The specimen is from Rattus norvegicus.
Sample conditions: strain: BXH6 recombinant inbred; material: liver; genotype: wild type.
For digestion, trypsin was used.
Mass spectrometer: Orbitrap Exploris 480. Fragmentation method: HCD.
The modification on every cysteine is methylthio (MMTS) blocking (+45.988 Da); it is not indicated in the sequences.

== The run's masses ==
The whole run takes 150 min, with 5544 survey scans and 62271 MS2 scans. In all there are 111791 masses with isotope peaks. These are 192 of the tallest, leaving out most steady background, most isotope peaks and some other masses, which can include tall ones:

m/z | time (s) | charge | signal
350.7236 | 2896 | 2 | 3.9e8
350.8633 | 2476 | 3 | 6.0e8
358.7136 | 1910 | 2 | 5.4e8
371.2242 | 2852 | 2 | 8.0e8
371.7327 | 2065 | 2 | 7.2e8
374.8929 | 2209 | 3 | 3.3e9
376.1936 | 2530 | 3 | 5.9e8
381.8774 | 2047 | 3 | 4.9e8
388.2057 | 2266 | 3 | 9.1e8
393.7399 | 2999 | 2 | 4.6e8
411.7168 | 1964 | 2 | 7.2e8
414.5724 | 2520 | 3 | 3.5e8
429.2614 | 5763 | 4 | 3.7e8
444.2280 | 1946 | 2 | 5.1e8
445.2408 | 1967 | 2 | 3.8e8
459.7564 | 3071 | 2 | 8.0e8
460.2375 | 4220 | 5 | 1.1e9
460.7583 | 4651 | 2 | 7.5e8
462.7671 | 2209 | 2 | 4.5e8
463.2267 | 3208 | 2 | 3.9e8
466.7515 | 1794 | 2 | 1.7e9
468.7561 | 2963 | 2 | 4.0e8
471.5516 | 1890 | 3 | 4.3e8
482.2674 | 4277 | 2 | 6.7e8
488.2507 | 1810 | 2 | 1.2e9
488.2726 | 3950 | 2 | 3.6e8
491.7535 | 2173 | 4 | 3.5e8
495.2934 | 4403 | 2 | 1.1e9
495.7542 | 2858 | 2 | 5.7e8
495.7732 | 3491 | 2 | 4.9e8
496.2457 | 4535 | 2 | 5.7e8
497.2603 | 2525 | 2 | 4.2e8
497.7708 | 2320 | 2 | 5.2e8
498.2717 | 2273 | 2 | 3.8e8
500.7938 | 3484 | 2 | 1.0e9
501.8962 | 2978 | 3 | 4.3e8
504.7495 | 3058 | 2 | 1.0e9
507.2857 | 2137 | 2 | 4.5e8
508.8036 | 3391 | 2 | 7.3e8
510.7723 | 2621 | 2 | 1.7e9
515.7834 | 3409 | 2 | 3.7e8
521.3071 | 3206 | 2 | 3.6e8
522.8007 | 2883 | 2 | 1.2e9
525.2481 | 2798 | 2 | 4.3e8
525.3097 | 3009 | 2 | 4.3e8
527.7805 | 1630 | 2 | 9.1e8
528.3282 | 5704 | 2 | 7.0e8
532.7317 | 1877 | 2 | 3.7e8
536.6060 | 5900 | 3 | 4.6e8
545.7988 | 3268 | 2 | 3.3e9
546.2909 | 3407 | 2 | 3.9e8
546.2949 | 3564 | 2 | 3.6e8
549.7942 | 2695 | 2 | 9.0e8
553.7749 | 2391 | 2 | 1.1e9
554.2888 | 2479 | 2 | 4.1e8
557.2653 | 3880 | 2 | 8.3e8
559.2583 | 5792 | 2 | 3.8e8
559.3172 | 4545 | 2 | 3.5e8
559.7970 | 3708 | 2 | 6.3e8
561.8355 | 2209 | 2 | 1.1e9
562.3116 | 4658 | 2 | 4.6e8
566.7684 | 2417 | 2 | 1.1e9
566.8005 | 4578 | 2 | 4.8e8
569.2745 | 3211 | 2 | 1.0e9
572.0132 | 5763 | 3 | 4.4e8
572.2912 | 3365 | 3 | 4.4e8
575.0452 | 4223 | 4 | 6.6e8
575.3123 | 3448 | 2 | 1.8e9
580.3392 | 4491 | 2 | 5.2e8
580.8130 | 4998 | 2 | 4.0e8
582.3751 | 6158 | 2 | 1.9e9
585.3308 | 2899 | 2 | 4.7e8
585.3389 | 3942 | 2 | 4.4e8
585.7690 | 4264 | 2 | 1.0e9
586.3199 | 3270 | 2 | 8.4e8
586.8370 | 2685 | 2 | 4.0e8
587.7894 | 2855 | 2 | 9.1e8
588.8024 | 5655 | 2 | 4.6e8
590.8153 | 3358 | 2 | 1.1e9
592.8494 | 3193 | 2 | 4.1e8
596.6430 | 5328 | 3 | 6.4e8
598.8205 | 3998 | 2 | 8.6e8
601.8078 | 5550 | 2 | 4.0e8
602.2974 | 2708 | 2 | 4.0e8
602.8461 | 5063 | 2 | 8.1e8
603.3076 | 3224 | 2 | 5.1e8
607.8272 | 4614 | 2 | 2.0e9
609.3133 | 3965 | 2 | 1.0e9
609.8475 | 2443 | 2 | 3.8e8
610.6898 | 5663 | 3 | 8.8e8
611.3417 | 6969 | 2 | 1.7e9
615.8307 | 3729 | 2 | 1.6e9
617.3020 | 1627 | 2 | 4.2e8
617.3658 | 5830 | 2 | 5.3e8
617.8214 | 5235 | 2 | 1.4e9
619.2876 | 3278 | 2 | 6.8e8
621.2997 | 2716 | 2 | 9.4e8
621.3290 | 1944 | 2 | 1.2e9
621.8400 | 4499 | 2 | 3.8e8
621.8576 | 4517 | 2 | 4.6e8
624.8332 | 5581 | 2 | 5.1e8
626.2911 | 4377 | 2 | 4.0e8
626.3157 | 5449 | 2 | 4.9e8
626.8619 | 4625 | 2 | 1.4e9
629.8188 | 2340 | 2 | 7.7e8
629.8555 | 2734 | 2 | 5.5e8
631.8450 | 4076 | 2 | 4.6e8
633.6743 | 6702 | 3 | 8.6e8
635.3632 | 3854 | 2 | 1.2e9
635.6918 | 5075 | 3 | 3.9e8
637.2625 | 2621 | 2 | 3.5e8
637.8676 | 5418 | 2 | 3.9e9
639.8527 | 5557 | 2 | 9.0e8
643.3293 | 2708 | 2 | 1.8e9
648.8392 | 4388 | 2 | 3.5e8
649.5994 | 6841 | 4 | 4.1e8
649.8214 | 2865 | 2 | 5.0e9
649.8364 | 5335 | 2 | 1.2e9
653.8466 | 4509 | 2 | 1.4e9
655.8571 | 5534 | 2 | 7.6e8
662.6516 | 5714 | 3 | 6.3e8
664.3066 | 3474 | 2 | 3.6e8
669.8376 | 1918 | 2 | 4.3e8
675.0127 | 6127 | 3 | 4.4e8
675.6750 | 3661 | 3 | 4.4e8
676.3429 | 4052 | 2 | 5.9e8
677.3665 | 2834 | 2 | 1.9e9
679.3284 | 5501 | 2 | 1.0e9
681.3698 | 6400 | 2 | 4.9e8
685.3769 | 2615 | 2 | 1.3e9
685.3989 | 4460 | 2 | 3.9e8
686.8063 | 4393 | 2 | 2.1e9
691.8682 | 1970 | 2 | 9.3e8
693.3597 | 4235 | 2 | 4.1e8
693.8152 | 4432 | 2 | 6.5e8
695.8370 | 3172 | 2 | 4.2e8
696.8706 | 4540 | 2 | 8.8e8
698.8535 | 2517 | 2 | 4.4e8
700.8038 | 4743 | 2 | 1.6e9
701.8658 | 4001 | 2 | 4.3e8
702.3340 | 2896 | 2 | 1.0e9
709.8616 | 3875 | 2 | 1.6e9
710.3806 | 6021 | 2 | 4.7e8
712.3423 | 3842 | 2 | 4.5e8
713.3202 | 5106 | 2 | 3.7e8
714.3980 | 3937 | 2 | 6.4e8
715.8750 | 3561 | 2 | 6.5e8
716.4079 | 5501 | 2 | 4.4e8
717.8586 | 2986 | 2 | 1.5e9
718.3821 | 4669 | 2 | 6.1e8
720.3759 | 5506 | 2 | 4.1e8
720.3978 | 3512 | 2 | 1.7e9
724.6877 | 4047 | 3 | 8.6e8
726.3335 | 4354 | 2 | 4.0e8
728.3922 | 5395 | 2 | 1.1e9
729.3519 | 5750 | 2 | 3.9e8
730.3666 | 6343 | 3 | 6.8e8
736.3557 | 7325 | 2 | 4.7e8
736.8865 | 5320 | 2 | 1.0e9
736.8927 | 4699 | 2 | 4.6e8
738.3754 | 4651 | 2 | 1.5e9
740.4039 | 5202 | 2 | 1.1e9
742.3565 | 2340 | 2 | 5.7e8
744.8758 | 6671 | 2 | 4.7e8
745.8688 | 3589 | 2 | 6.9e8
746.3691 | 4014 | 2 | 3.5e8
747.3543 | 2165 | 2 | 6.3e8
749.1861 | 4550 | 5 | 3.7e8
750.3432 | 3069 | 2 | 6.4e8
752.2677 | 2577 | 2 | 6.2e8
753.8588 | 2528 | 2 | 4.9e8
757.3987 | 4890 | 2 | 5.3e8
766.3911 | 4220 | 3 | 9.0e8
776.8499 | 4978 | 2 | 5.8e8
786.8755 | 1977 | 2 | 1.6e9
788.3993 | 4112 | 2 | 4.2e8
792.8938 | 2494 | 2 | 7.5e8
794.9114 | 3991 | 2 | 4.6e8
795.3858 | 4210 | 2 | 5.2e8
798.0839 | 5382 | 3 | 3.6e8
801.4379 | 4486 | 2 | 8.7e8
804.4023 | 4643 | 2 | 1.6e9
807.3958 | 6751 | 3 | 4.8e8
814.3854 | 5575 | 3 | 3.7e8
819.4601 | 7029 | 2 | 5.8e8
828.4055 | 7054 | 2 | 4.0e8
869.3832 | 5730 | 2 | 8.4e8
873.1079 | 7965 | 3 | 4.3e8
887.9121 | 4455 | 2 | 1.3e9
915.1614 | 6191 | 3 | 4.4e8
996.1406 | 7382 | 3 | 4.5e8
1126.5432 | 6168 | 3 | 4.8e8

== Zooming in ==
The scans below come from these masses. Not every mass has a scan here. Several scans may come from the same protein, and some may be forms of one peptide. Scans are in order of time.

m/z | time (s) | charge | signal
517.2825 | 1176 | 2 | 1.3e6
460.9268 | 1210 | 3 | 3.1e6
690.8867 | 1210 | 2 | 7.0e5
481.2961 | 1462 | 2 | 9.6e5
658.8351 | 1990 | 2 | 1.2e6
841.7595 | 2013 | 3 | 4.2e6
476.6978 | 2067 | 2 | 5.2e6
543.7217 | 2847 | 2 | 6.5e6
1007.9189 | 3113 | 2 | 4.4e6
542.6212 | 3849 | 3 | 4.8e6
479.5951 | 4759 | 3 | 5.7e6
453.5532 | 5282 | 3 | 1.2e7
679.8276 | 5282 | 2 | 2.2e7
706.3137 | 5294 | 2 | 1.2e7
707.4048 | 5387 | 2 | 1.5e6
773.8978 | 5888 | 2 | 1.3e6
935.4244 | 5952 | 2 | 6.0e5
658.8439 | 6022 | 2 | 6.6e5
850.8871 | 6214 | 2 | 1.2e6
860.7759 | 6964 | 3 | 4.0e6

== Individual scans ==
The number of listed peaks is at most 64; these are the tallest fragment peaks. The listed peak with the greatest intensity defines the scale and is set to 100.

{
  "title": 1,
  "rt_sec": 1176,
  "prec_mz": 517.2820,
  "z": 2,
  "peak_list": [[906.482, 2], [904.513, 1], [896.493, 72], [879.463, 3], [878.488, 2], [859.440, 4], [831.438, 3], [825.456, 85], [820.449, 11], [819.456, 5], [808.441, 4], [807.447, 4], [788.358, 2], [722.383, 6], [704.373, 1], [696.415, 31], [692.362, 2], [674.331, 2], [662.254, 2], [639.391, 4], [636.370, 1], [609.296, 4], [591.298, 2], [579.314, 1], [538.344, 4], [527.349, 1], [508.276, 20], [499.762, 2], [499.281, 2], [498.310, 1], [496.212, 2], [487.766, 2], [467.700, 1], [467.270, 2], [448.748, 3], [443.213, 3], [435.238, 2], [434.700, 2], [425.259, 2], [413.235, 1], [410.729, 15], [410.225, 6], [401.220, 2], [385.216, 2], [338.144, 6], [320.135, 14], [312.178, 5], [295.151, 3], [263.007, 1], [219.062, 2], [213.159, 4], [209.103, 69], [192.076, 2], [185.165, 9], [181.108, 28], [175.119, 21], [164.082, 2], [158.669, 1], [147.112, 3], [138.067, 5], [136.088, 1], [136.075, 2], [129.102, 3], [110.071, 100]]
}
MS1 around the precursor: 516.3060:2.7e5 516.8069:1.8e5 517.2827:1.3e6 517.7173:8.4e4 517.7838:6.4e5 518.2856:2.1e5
Call: HAEGTILHR
Assignment confidence: confident
Source protein: Coronin-7 (Coro7, O35828)
Fragment assignments:
* 110.071 = H immonium
* 175.119 = y1
* 181.108 = a2
* 209.103 = b2
* 295.151 = y2-NH3
* 312.178 = y2
* 320.135 = b3-H2O
* 338.144 = b3
* 413.235 = y7++
* 425.259 = y3
* 448.748 = y8++
* 496.212 = b5
* 508.276 = parent-H2O++
* 538.344 = y4
* 609.296 = b6
* 639.391 = y5
* 696.415 = y6
* 704.373 = b7-H2O
* 722.383 = b7
* 807.447 = y7-H2O
* 808.441 = y7-NH3
* 825.456 = y7
* 859.440 = b8
* 878.488 = y8-H2O
* 879.463 = y8-NH3
* 896.493 = y8

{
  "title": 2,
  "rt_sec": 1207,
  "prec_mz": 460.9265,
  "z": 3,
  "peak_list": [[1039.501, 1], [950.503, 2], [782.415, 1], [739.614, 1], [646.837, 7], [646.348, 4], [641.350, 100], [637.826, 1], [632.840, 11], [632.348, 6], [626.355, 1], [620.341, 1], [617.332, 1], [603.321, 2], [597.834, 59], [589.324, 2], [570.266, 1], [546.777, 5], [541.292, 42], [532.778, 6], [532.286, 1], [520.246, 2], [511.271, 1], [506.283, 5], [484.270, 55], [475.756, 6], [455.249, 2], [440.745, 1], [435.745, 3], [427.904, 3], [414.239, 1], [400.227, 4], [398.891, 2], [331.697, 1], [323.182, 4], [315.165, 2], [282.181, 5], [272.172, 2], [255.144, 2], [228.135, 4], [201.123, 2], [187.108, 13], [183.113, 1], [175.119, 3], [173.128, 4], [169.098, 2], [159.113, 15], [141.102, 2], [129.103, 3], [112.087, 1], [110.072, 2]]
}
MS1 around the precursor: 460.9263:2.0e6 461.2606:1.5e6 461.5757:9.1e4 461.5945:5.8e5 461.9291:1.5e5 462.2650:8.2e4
Call: VSLNPAHRPHPR
Assignment confidence: confident
Source protein: Coronin-7 (Coro7, O35828)
Fragment assignments:
* 110.072 = H immonium
* 112.087 = R-NH3 immonium
* 159.113 = a2
* 169.098 = b2-H2O
* 173.128 = SL-CO internal
* 175.119 = y1
* 183.113 = SL-H2O internal
* 187.108 = b2
* 201.123 = SL internal
* 228.135 = LN internal
* 255.144 = y2-NH3
* 272.172 = y2
* 282.181 = b3-H2O
* 315.165 = SLN internal
* 323.182 = y5-NH3++
* 331.697 = y5++
* 398.891 = y10+++
* 400.227 = y6++
* 414.239 = b4
* 427.904 = y11+++
* 435.745 = y7++
* 455.249 = parent-NH3+++
* 475.756 = y8-NH3++
* 484.270 = y8++
* 506.283 = y4
* 532.778 = y9-NH3++
* 541.292 = y9++
* 589.324 = y10-NH3++
* 597.834 = y10++
* 632.348 = y11-H2O++
* 632.840 = y11-NH3++
* 641.350 = y11++
* 782.415 = y6-NH3
* 950.503 = y8-NH3

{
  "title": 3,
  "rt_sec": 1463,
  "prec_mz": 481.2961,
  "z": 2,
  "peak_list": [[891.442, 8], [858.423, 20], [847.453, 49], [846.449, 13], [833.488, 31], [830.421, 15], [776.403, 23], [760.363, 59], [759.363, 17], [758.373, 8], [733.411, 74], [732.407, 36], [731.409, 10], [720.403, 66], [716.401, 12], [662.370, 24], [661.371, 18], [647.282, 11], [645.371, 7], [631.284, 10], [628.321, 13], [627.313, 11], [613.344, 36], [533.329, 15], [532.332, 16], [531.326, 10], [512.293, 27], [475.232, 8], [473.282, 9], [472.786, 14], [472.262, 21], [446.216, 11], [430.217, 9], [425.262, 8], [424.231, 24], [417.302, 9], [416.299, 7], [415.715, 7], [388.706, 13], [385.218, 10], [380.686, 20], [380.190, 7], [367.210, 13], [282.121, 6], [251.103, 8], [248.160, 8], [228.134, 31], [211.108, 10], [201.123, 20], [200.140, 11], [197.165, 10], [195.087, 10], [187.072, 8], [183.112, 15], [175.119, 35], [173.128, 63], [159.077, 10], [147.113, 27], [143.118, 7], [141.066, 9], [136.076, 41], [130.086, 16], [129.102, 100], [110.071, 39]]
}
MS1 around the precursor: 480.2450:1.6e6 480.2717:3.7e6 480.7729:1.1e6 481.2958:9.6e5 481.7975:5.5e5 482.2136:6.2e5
Call: KIFQQAVK
Assignment confidence: probable
Source protein: Alpha-1-acid glycoprotein (Orm1, P02764)
Fragment assignments:
* 129.102 = y1-H2O
* 130.086 = y1-NH3
* 147.113 = y1
* 472.786 = parent-NH3++
* 645.371 = b5
* 720.403 = y6
* 833.488 = y7

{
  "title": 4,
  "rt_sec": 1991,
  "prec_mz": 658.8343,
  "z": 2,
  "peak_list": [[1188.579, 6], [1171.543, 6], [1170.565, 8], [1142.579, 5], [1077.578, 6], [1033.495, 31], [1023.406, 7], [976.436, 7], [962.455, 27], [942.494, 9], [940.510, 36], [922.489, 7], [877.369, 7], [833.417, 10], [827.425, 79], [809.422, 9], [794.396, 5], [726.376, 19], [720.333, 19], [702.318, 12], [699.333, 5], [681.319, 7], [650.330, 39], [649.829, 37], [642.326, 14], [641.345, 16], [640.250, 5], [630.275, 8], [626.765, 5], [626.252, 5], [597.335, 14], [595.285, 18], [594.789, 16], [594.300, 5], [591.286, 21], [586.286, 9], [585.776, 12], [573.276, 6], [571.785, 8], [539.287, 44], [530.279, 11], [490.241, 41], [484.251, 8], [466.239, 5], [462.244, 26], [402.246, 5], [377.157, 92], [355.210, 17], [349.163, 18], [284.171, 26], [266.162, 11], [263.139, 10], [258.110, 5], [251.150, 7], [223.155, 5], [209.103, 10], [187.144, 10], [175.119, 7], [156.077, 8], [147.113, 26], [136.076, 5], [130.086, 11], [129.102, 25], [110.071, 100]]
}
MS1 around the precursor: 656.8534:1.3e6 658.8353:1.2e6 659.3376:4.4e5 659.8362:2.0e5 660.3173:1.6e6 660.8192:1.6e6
Call: [-17.0265]-QQHLTELEAHK
Assignment confidence: confident
Source protein: Coronin-7 (Coro7, O35828)
Fragment assignments:
* 110.071 = H immonium
* 129.102 = y1-H2O
* 130.086 = y1-NH3
* 147.113 = y1
* 209.103 = AH internal
* 223.155 = HL-CO internal
* 251.150 = HL internal
* 266.162 = y2-H2O
* 284.171 = y2
* 349.163 = a3
* 355.210 = y3
* 377.157 = b3
* 462.244 = y8-NH3++
* 466.239 = y4-H2O
* 484.251 = y4
* 490.241 = b4
* 530.279 = y9-H2O++
* 539.287 = y9++
* 573.276 = b5-H2O
* 585.776 = b10++
* 591.286 = b5
* 597.335 = y5
* 649.829 = parent-H2O++
* 650.330 = parent-H2O++ 13C
* 702.318 = b6-H2O
* 720.333 = b6
* 726.376 = y6
* 809.422 = y7-H2O
* 827.425 = y7
* 833.417 = b7
* 940.510 = y8
* 962.455 = b8
* 1033.495 = b9

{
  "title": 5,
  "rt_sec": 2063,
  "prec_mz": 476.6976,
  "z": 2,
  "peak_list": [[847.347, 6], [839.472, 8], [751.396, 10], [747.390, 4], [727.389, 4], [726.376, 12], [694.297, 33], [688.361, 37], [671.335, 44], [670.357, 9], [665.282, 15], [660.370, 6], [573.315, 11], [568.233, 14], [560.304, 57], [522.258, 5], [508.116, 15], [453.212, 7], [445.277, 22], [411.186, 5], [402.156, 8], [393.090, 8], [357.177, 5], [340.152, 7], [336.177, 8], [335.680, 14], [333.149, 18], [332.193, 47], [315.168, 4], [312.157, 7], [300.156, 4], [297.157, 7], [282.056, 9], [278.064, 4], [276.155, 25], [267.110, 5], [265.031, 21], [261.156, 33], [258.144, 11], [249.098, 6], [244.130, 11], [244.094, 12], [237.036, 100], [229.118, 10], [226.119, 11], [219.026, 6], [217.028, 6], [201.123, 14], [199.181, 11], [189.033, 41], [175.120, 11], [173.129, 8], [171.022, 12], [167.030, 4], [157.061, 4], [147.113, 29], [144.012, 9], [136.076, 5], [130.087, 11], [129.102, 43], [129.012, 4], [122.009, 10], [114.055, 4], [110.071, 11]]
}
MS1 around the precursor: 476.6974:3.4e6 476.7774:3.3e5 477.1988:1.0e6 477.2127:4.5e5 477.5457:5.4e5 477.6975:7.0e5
Call: DCQDIANK
Assignment confidence: confident
Source protein: Fibrinogen gamma chain (Fgg, P02680)
Fragment assignments:
* 129.102 = y1-H2O
* 130.087 = y1-NH3
* 147.113 = y1
* 201.123 = DI-CO internal
* 229.118 = DI internal
* 237.036 = a2
* 244.094 = QD internal
* 244.130 = y2-NH3
* 261.156 = y2
* 265.031 = b2
* 278.064 = CQ internal
* 300.156 = DIA internal
* 315.168 = y3-NH3
* 332.193 = y3
* 335.680 = y6-H2O++
* 357.177 = QDI internal
* 393.090 = b3
* 445.277 = y4
* 508.116 = b4
* 560.304 = y5
* 670.357 = y6-H2O
* 671.335 = y6-NH3
* 688.361 = y6

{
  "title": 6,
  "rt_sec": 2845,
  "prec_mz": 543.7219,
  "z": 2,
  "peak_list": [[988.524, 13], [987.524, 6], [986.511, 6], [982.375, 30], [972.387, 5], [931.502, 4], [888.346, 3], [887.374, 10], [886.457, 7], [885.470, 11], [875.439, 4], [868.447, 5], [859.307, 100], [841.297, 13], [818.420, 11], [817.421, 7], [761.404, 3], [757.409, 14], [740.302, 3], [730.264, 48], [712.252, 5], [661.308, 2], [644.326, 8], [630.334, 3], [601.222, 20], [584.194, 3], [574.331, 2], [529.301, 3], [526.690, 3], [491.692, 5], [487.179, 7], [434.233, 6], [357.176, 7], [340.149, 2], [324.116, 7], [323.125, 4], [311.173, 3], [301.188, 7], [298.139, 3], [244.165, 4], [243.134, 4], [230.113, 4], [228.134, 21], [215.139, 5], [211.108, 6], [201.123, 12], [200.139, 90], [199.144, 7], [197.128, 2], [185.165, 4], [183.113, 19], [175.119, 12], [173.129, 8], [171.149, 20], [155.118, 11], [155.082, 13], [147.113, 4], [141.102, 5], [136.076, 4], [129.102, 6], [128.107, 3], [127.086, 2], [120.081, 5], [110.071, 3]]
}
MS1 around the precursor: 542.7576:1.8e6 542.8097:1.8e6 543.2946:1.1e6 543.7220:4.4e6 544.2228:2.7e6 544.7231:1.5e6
Call: NLEENYCR
Assignment confidence: confident
Source protein: Plasminogen (Plg, Q01177)
Fragment assignments:
* 136.076 = Y immonium
* 175.119 = y1
* 200.139 = a2
* 211.108 = b2-NH3
* 215.139 = LE-CO internal
* 228.134 = b2
* 243.134 = LE internal
* 324.116 = y2
* 340.149 = b3-NH3
* 357.176 = b3
* 487.179 = y3
* 584.194 = y4-NH3
* 601.222 = y4
* 712.252 = y5-H2O
* 730.264 = y5
* 841.297 = y6-H2O
* 859.307 = y6
* 972.387 = y7

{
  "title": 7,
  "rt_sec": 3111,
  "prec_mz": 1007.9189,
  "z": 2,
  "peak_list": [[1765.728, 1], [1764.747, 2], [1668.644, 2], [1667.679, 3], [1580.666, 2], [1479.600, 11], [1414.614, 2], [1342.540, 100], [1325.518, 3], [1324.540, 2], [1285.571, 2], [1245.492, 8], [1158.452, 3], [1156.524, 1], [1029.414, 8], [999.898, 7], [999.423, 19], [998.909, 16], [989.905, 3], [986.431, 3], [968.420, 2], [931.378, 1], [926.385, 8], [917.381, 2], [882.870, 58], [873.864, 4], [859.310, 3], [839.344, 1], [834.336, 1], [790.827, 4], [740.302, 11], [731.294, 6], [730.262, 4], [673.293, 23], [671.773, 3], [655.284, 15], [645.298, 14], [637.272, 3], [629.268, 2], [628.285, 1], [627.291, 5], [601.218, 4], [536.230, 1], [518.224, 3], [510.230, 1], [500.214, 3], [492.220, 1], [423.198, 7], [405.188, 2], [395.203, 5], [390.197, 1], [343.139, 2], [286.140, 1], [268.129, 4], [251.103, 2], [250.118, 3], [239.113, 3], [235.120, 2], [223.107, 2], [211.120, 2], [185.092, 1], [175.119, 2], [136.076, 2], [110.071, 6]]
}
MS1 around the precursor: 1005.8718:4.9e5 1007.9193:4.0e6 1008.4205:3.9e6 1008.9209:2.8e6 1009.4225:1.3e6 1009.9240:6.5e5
Call: YSPSTHPSEGLEENYCR
Assignment confidence: confident
Source protein: Plasminogen (Plg, Q01177)
Fragment assignments:
* 110.071 = H immonium
* 136.076 = Y immonium
* 175.119 = y1
* 185.092 = SP internal
* 211.120 = TH-CO internal
* 223.107 = a2
* 235.120 = HP internal
* 239.113 = TH internal
* 251.103 = b2
* 268.129 = PST-H2O internal
* 286.140 = PST internal
* 423.198 = PSTH internal
* 518.224 = b5-H2O
* 536.230 = b5
* 601.218 = y4
* 645.298 = a6
* 655.284 = b6-H2O
* 671.773 = y11++
* 673.293 = b6
* 730.262 = y5
* 731.294 = y12-H2O++
* 740.302 = y12++
* 790.827 = y13++
* 834.336 = y14++
* 859.310 = y6
* 873.864 = y15-H2O++
* 882.870 = y15++
* 917.381 = y16-H2O++
* 926.385 = y16++
* 968.420 = b9-H2O
* 986.431 = b9
* 998.909 = parent-H2O++
* 1029.414 = y8
* 1156.524 = b11
* 1158.452 = y9
* 1245.492 = y10
* 1285.571 = b12
* 1324.540 = y11-H2O
* 1325.518 = y11-NH3
* 1342.540 = y11
* 1414.614 = b13
* 1479.600 = y12
* 1667.679 = y14
* 1764.747 = y15

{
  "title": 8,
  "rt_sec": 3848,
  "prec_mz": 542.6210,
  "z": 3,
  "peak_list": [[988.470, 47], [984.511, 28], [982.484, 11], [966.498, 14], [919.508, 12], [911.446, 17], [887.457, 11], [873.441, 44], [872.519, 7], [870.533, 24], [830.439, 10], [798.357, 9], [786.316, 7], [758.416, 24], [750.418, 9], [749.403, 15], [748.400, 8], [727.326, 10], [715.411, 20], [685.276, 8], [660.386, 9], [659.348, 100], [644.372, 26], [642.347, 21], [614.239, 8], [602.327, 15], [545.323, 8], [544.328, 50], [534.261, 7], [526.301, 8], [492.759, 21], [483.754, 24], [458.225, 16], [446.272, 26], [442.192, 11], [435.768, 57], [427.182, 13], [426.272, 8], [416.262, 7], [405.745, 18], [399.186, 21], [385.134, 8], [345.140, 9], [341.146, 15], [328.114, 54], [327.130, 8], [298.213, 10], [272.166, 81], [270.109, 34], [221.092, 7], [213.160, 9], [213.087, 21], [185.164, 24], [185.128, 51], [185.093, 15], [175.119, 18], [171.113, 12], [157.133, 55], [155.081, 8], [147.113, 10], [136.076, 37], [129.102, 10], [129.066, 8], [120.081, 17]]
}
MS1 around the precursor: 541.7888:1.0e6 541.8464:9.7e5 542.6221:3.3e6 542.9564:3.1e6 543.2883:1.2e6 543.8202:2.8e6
Call: ALIGATDPGDATPGTIR
Assignment confidence: confident
Source protein: Nucleoside diphosphate kinase (Nme3, Q99NI1)
Fragment assignments:
* 157.133 = a2
* 175.119 = y1
* 185.128 = b2
* 270.109 = DPG internal
* 272.166 = y5++
* 298.213 = b3
* 341.146 = PGDA internal
* 345.140 = GATD internal
* 385.134 = DPGD internal
* 426.272 = b5
* 442.192 = PGDAT internal
* 446.272 = y4
* 483.754 = y10-H2O++
* 492.759 = y10++
* 526.301 = y5-NH3
* 642.347 = b7
* 644.372 = y6
* 715.411 = y7
* 830.439 = y8
* 887.457 = y9
* 911.446 = b10
* 966.498 = y10-H2O
* 982.484 = b11
* 984.511 = y10

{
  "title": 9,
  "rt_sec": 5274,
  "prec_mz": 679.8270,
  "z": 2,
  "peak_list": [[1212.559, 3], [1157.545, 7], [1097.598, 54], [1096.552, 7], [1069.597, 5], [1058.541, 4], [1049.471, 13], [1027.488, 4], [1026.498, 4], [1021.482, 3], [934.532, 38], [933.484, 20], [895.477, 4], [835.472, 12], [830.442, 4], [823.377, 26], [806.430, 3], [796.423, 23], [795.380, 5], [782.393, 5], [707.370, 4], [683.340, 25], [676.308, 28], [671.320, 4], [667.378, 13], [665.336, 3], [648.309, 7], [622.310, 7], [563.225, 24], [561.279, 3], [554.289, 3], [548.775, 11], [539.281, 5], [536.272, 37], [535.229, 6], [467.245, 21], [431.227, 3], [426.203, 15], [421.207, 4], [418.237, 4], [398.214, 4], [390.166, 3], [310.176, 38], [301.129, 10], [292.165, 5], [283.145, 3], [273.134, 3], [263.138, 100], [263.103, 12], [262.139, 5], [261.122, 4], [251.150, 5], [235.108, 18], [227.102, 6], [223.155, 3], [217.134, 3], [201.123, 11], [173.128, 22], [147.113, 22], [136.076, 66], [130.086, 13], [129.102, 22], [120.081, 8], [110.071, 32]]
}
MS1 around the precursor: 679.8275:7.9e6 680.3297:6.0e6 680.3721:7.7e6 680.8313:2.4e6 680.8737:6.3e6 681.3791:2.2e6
Call: DFYHLFPEYK
Assignment confidence: confident
Source protein: Carboxypeptidase (Ctsa, A6JXC2)
Fragment assignments:
* 110.071 = H immonium
* 120.081 = F immonium
* 129.102 = y1-H2O
* 130.086 = y1-NH3
* 136.076 = Y immonium
* 147.113 = y1
* 223.155 = HL-CO internal
* 227.102 = PE internal
* 235.108 = a2
* 251.150 = HL internal
* 263.103 = b2
* 273.134 = YH-CO internal
* 292.165 = y2-H2O
* 301.129 = YH internal
* 310.176 = y2
* 390.166 = PEY internal
* 421.207 = y3-H2O
* 467.245 = y7++
* 535.229 = a4
* 536.272 = y4
* 548.775 = y8++
* 561.279 = FYHL internal
* 563.225 = b4
* 622.310 = y9++
* 648.309 = a5
* 665.336 = y5-H2O
* 676.308 = b5
* 683.340 = y5
* 795.380 = a6
* 796.423 = y6
* 823.377 = b6
* 933.484 = y7
* 1021.482 = a8
* 1049.471 = b8
* 1096.552 = y8

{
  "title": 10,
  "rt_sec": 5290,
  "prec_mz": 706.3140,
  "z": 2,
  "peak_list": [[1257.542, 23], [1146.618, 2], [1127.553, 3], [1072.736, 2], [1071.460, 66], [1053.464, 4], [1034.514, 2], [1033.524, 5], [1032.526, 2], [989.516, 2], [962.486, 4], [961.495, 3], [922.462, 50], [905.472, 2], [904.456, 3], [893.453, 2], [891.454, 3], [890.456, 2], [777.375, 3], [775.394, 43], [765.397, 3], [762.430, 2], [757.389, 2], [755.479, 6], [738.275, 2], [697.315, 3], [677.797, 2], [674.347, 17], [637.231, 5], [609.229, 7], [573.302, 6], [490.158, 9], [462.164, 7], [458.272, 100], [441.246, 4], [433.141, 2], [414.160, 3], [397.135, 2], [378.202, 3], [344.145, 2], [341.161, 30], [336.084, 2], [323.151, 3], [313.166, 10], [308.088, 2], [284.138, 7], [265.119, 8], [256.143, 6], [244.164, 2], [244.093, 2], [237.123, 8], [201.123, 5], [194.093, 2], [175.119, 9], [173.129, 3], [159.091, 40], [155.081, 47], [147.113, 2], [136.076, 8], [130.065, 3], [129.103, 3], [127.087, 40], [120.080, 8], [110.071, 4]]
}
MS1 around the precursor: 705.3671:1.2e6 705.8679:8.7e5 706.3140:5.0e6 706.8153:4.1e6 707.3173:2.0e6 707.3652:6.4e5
Call: GPWCFTTDPSVR
Assignment confidence: confident
Source protein: Plasminogen (Plg, Q01177)
Fragment assignments:
* 120.080 = F immonium
* 127.087 = a2
* 155.081 = b2
* 159.091 = W immonium
* 175.119 = y1
* 256.143 = PW-CO internal
* 284.138 = PW internal
* 308.088 = WC-CO internal
* 313.166 = a3
* 323.151 = b3-H2O
* 336.084 = WC internal
* 341.161 = b3
* 441.246 = y4-NH3
* 458.272 = y4
* 462.164 = a4
* 490.158 = b4
* 573.302 = y5
* 609.229 = a5
* 637.231 = b5
* 674.347 = y6
* 677.797 = y11++
* 738.275 = b6
* 757.389 = y7-H2O
* 775.394 = y7
* 904.456 = y8-H2O
* 922.462 = y8
* 1071.460 = y9
* 1257.542 = y10

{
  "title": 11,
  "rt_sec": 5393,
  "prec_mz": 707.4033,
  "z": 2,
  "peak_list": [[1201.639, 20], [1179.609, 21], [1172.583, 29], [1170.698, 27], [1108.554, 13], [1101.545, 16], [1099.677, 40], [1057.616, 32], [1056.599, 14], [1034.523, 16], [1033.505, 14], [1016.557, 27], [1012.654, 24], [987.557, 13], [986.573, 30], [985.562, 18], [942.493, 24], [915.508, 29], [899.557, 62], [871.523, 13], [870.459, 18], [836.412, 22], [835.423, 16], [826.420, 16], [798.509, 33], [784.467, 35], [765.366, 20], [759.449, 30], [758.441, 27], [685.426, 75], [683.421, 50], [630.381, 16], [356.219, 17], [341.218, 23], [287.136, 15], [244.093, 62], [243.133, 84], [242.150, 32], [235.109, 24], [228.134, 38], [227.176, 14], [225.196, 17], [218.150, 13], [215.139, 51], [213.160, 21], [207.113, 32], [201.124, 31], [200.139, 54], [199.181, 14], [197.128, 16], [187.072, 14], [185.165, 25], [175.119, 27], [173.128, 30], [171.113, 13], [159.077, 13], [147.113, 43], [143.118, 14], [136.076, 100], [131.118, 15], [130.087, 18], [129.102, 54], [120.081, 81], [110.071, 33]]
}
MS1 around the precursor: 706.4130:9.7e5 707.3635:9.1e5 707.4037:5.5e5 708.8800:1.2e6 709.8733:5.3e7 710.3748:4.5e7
Call: AGDASLTLPNLTLK
Assignment confidence: confident
Source protein: Tapasin-related protein (Tapbpl, A6ILT2)
Fragment assignments:
* 129.102 = y1-H2O
* 130.087 = y1-NH3
* 147.113 = y1
* 244.093 = b3
* 685.426 = y6
* 798.509 = y7
* 826.420 = b9
* 899.557 = y8
* 1012.654 = y9
* 1099.677 = y10
* 1170.698 = y11

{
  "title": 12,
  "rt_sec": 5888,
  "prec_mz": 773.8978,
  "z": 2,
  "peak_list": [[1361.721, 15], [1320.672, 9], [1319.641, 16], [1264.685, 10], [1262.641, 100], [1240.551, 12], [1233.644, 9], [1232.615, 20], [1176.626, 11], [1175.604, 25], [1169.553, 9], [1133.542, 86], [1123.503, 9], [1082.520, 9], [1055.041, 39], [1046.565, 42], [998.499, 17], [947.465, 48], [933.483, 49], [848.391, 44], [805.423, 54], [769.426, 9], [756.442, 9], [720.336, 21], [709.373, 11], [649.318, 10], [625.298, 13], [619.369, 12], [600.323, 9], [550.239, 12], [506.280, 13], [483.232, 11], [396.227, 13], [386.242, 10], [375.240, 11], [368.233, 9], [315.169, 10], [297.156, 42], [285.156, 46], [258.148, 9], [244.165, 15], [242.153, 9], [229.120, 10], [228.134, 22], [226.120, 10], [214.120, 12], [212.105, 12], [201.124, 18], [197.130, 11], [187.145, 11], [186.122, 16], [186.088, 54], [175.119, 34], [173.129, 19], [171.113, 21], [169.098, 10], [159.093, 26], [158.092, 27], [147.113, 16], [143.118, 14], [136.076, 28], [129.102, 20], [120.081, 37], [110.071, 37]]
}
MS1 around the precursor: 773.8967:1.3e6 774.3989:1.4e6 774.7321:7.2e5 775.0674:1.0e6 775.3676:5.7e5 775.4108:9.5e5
Call: NAVSELQGELMSIR
Assignment confidence: confident
Source protein: Ecotropic viral integration site 5 (Evi5, A0A8I5ZM01)
Fragment assignments:
* 158.092 = a2
* 175.119 = y1
* 186.088 = b2
* 258.148 = AVS internal
* 285.156 = b3
* 375.240 = y3
* 506.280 = y4
* 619.369 = y5
* 805.423 = y7
* 933.483 = y8
* 1046.565 = y9
* 1175.604 = y10
* 1262.641 = y11
* 1361.721 = y12

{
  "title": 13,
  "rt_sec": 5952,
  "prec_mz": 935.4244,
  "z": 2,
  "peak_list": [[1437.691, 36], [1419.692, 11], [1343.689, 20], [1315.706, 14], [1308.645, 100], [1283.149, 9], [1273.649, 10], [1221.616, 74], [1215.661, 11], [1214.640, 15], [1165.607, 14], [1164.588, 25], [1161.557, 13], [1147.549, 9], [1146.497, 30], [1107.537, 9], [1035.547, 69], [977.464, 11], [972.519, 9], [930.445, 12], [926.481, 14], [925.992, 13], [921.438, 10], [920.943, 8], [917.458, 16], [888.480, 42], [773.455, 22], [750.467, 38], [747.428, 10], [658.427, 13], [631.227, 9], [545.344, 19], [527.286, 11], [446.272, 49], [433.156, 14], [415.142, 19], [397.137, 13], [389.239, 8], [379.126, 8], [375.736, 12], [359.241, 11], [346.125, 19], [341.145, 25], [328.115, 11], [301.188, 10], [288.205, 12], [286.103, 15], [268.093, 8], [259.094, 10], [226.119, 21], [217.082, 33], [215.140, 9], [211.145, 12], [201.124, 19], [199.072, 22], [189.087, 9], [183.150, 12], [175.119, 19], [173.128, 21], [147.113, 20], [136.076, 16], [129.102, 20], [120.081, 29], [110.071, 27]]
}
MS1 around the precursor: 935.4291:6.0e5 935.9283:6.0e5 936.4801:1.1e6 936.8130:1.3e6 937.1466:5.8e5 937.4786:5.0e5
Call: ESSEESGEFDDLVSALR
Assignment confidence: confident
Source protein: Disheveled-associated activator of morphogenesis 1 (Daam1, A0A8I6GM04)
Fragment assignments:
* 120.081 = F immonium
* 175.119 = y1
* 189.087 = a2
* 199.072 = b2-H2O
* 217.082 = b2
* 259.094 = EE internal
* 286.103 = b3-H2O
* 288.205 = y2
* 328.115 = SEE-H2O internal
* 346.125 = SEE internal
* 359.241 = y3
* 415.142 = b4-H2O
* 433.156 = b4
* 446.272 = y4
* 545.344 = y5
* 631.227 = b6-H2O
* 658.427 = y6
* 773.455 = y7
* 888.480 = y8
* 1035.547 = y9
* 1164.588 = y10
* 1221.616 = y11
* 1308.645 = y12
* 1419.692 = y13-H2O
* 1437.691 = y13

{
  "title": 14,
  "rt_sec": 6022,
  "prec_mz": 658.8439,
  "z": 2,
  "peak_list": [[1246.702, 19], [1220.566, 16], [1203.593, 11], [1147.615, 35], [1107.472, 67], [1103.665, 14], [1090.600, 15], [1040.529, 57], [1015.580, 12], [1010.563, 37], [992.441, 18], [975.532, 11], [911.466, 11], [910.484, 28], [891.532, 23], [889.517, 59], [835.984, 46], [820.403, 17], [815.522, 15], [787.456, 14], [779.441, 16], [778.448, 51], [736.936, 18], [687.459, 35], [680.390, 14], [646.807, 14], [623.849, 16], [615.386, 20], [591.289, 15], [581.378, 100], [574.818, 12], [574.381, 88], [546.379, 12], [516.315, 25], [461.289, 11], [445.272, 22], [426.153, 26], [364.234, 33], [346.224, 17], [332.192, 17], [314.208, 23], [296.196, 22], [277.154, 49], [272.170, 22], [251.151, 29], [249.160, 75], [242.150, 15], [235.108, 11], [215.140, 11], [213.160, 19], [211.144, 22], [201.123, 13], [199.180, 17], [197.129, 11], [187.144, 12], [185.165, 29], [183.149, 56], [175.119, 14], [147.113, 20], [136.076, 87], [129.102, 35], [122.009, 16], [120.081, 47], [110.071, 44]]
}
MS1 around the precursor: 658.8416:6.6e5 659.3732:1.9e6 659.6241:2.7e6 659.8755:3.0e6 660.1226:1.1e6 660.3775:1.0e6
Call: LYCIYVAIGQK
Assignment confidence: confident
Source protein: ATP synthase F(1) complex subunit alpha, mitochondrial (Atp5f1a, P15999)
Fragment assignments:
* 129.102 = y1-H2O
* 136.076 = Y immonium
* 147.113 = y1
* 242.150 = AIG internal
* 249.160 = a2
* 277.154 = b2
* 332.192 = y3
* 426.153 = b3
* 516.315 = y5
* 615.386 = y6
* 778.448 = y7
* 891.532 = y8
* 1040.529 = y9
* 1203.593 = y10

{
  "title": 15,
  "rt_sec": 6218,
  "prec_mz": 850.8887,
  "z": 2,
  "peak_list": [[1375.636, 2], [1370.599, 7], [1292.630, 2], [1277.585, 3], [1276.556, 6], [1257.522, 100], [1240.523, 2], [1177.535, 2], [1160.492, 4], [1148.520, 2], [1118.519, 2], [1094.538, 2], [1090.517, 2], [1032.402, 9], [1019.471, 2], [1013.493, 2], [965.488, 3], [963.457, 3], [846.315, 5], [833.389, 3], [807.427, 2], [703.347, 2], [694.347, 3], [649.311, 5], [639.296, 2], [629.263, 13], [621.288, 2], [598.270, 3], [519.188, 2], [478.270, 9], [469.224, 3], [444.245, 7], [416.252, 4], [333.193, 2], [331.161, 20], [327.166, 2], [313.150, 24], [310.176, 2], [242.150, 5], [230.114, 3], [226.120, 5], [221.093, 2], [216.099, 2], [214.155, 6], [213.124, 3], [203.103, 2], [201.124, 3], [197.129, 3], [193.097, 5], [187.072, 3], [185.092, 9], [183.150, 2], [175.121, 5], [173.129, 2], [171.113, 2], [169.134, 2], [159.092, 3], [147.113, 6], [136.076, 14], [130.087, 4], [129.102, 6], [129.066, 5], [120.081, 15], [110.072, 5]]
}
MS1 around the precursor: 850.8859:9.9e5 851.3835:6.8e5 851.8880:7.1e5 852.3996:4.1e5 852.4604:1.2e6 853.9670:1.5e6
Call: TTQIPQWCVEYMR
Assignment confidence: confident
Source protein: RNA helicase (Dhx15, D3ZD97)
Fragment assignments:
* 136.076 = Y immonium
* 159.092 = W immonium
* 175.121 = y1
* 185.092 = b2-H2O
* 203.103 = b2
* 214.155 = QI-CO internal
* 226.120 = PQ internal
* 230.114 = TQ internal
* 242.150 = QI internal
* 313.150 = b3-H2O
* 331.161 = b3
* 416.252 = a4
* 444.245 = b4
* 469.224 = y3
* 598.270 = y4
* 629.263 = y9++
* 1032.402 = y7
* 1257.522 = y9
* 1370.599 = y10

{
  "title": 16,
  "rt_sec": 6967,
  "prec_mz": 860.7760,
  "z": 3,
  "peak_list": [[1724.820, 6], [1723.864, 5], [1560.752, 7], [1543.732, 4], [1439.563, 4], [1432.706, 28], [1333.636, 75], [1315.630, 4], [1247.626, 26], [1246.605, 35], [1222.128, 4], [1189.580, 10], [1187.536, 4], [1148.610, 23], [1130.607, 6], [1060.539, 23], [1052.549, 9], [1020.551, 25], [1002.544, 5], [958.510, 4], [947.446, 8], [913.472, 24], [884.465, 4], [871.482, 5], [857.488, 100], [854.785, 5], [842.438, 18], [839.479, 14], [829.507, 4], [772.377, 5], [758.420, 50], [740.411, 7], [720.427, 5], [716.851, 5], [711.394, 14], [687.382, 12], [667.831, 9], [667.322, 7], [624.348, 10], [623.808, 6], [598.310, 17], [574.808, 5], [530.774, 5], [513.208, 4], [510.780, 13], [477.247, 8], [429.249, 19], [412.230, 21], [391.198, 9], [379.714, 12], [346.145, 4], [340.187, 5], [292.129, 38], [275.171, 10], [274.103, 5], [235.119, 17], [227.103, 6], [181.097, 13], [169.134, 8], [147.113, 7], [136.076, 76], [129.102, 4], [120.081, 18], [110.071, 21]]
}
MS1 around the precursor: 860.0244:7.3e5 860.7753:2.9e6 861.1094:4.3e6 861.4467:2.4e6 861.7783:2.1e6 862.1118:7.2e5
Call: HPELPLAVYQVSGEFAMLWHGAK
Assignment confidence: confident
Source protein: Delta-aminolevulinic acid dehydratase (Alad, P06214)
Fragment assignments:
* 110.071 = H immonium
* 120.081 = F immonium
* 129.102 = y1-H2O
* 136.076 = Y immonium
* 147.113 = y1
* 227.103 = PE internal
* 235.119 = b2
* 274.103 = SGE internal
* 275.171 = y3
* 292.129 = YQ internal
* 340.187 = PEL internal
* 379.714 = b7++
* 391.198 = VYQ internal
* 412.230 = y4
* 429.249 = b8++
* 477.247 = b4
* 510.780 = b9++
* 530.774 = y9++
* 574.808 = b10++
* 598.310 = y5
* 623.808 = y11++
* 624.348 = b11++
* 667.322 = y12++
* 687.382 = b6
* 711.394 = y6
* 716.851 = y13++
* 740.411 = b7-H2O
* 758.420 = b7
* 772.377 = y14-NH3++
* 839.479 = b8-H2O
* 842.438 = y7
* 857.488 = b8
* 913.472 = y8
* 1002.544 = b9-H2O
* 1020.551 = b9
* 1060.539 = y9
* 1130.607 = b10-H2O
* 1148.610 = b10
* 1189.580 = y10
* 1222.128 = y22++
* 1246.605 = y11
* 1315.630 = y12-H2O
* 1333.636 = y12
* 1432.706 = y13
* 1543.732 = y14-NH3
* 1560.752 = y14

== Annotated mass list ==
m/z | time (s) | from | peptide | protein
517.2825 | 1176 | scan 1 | HAEGTILHR | Coro7
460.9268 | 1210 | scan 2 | VSLNPAHRPHPR | Coro7
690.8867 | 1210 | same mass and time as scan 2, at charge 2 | VSLNPAHRPHPR | Coro7
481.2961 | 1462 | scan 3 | KIFQQAVK | Orm1
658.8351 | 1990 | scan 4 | [-17.0265]-QQHLTELEAHK | Coro7
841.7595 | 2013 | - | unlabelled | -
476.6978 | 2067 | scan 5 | DCQDIANK | Fgg
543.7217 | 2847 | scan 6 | NLEENYCR | Plg
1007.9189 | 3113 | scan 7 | YSPSTHPSEGLEENYCR | Plg
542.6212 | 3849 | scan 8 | ALIGATDPGDATPGTIR | Nme3
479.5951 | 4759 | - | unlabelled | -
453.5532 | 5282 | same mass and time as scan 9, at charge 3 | DFYHLFPEYK | Ctsa
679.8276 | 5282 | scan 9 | DFYHLFPEYK | Ctsa
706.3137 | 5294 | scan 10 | GPWCFTTDPSVR | Plg
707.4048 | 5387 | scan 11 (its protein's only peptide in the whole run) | AGDASLTLPNLTLK | Tapbpl (rests on one peptide)
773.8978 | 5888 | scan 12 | NAVSELQGELMSIR | Evi5
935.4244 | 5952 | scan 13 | ESSEESGEFDDLVSALR | Daam1
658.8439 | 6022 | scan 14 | LYCIYVAIGQK | Atp5f1a
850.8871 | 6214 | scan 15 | TTQIPQWCVEYMR | Dhx15
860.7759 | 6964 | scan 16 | HPELPLAVYQVSGEFAMLWHGAK | Alad

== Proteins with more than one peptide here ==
- Scans 1, 2 and 4: 3 peptides of Coronin-7 (Coro7, O35828). These scans cover residues 158-168, 383-394 and 472-480 of its 922 residues.
- Scans 6, 7 and 10: 3 peptides of Plasminogen (Plg, Q01177). These scans cover residues 137-153, 318-325 and 434-445 of its 812 residues.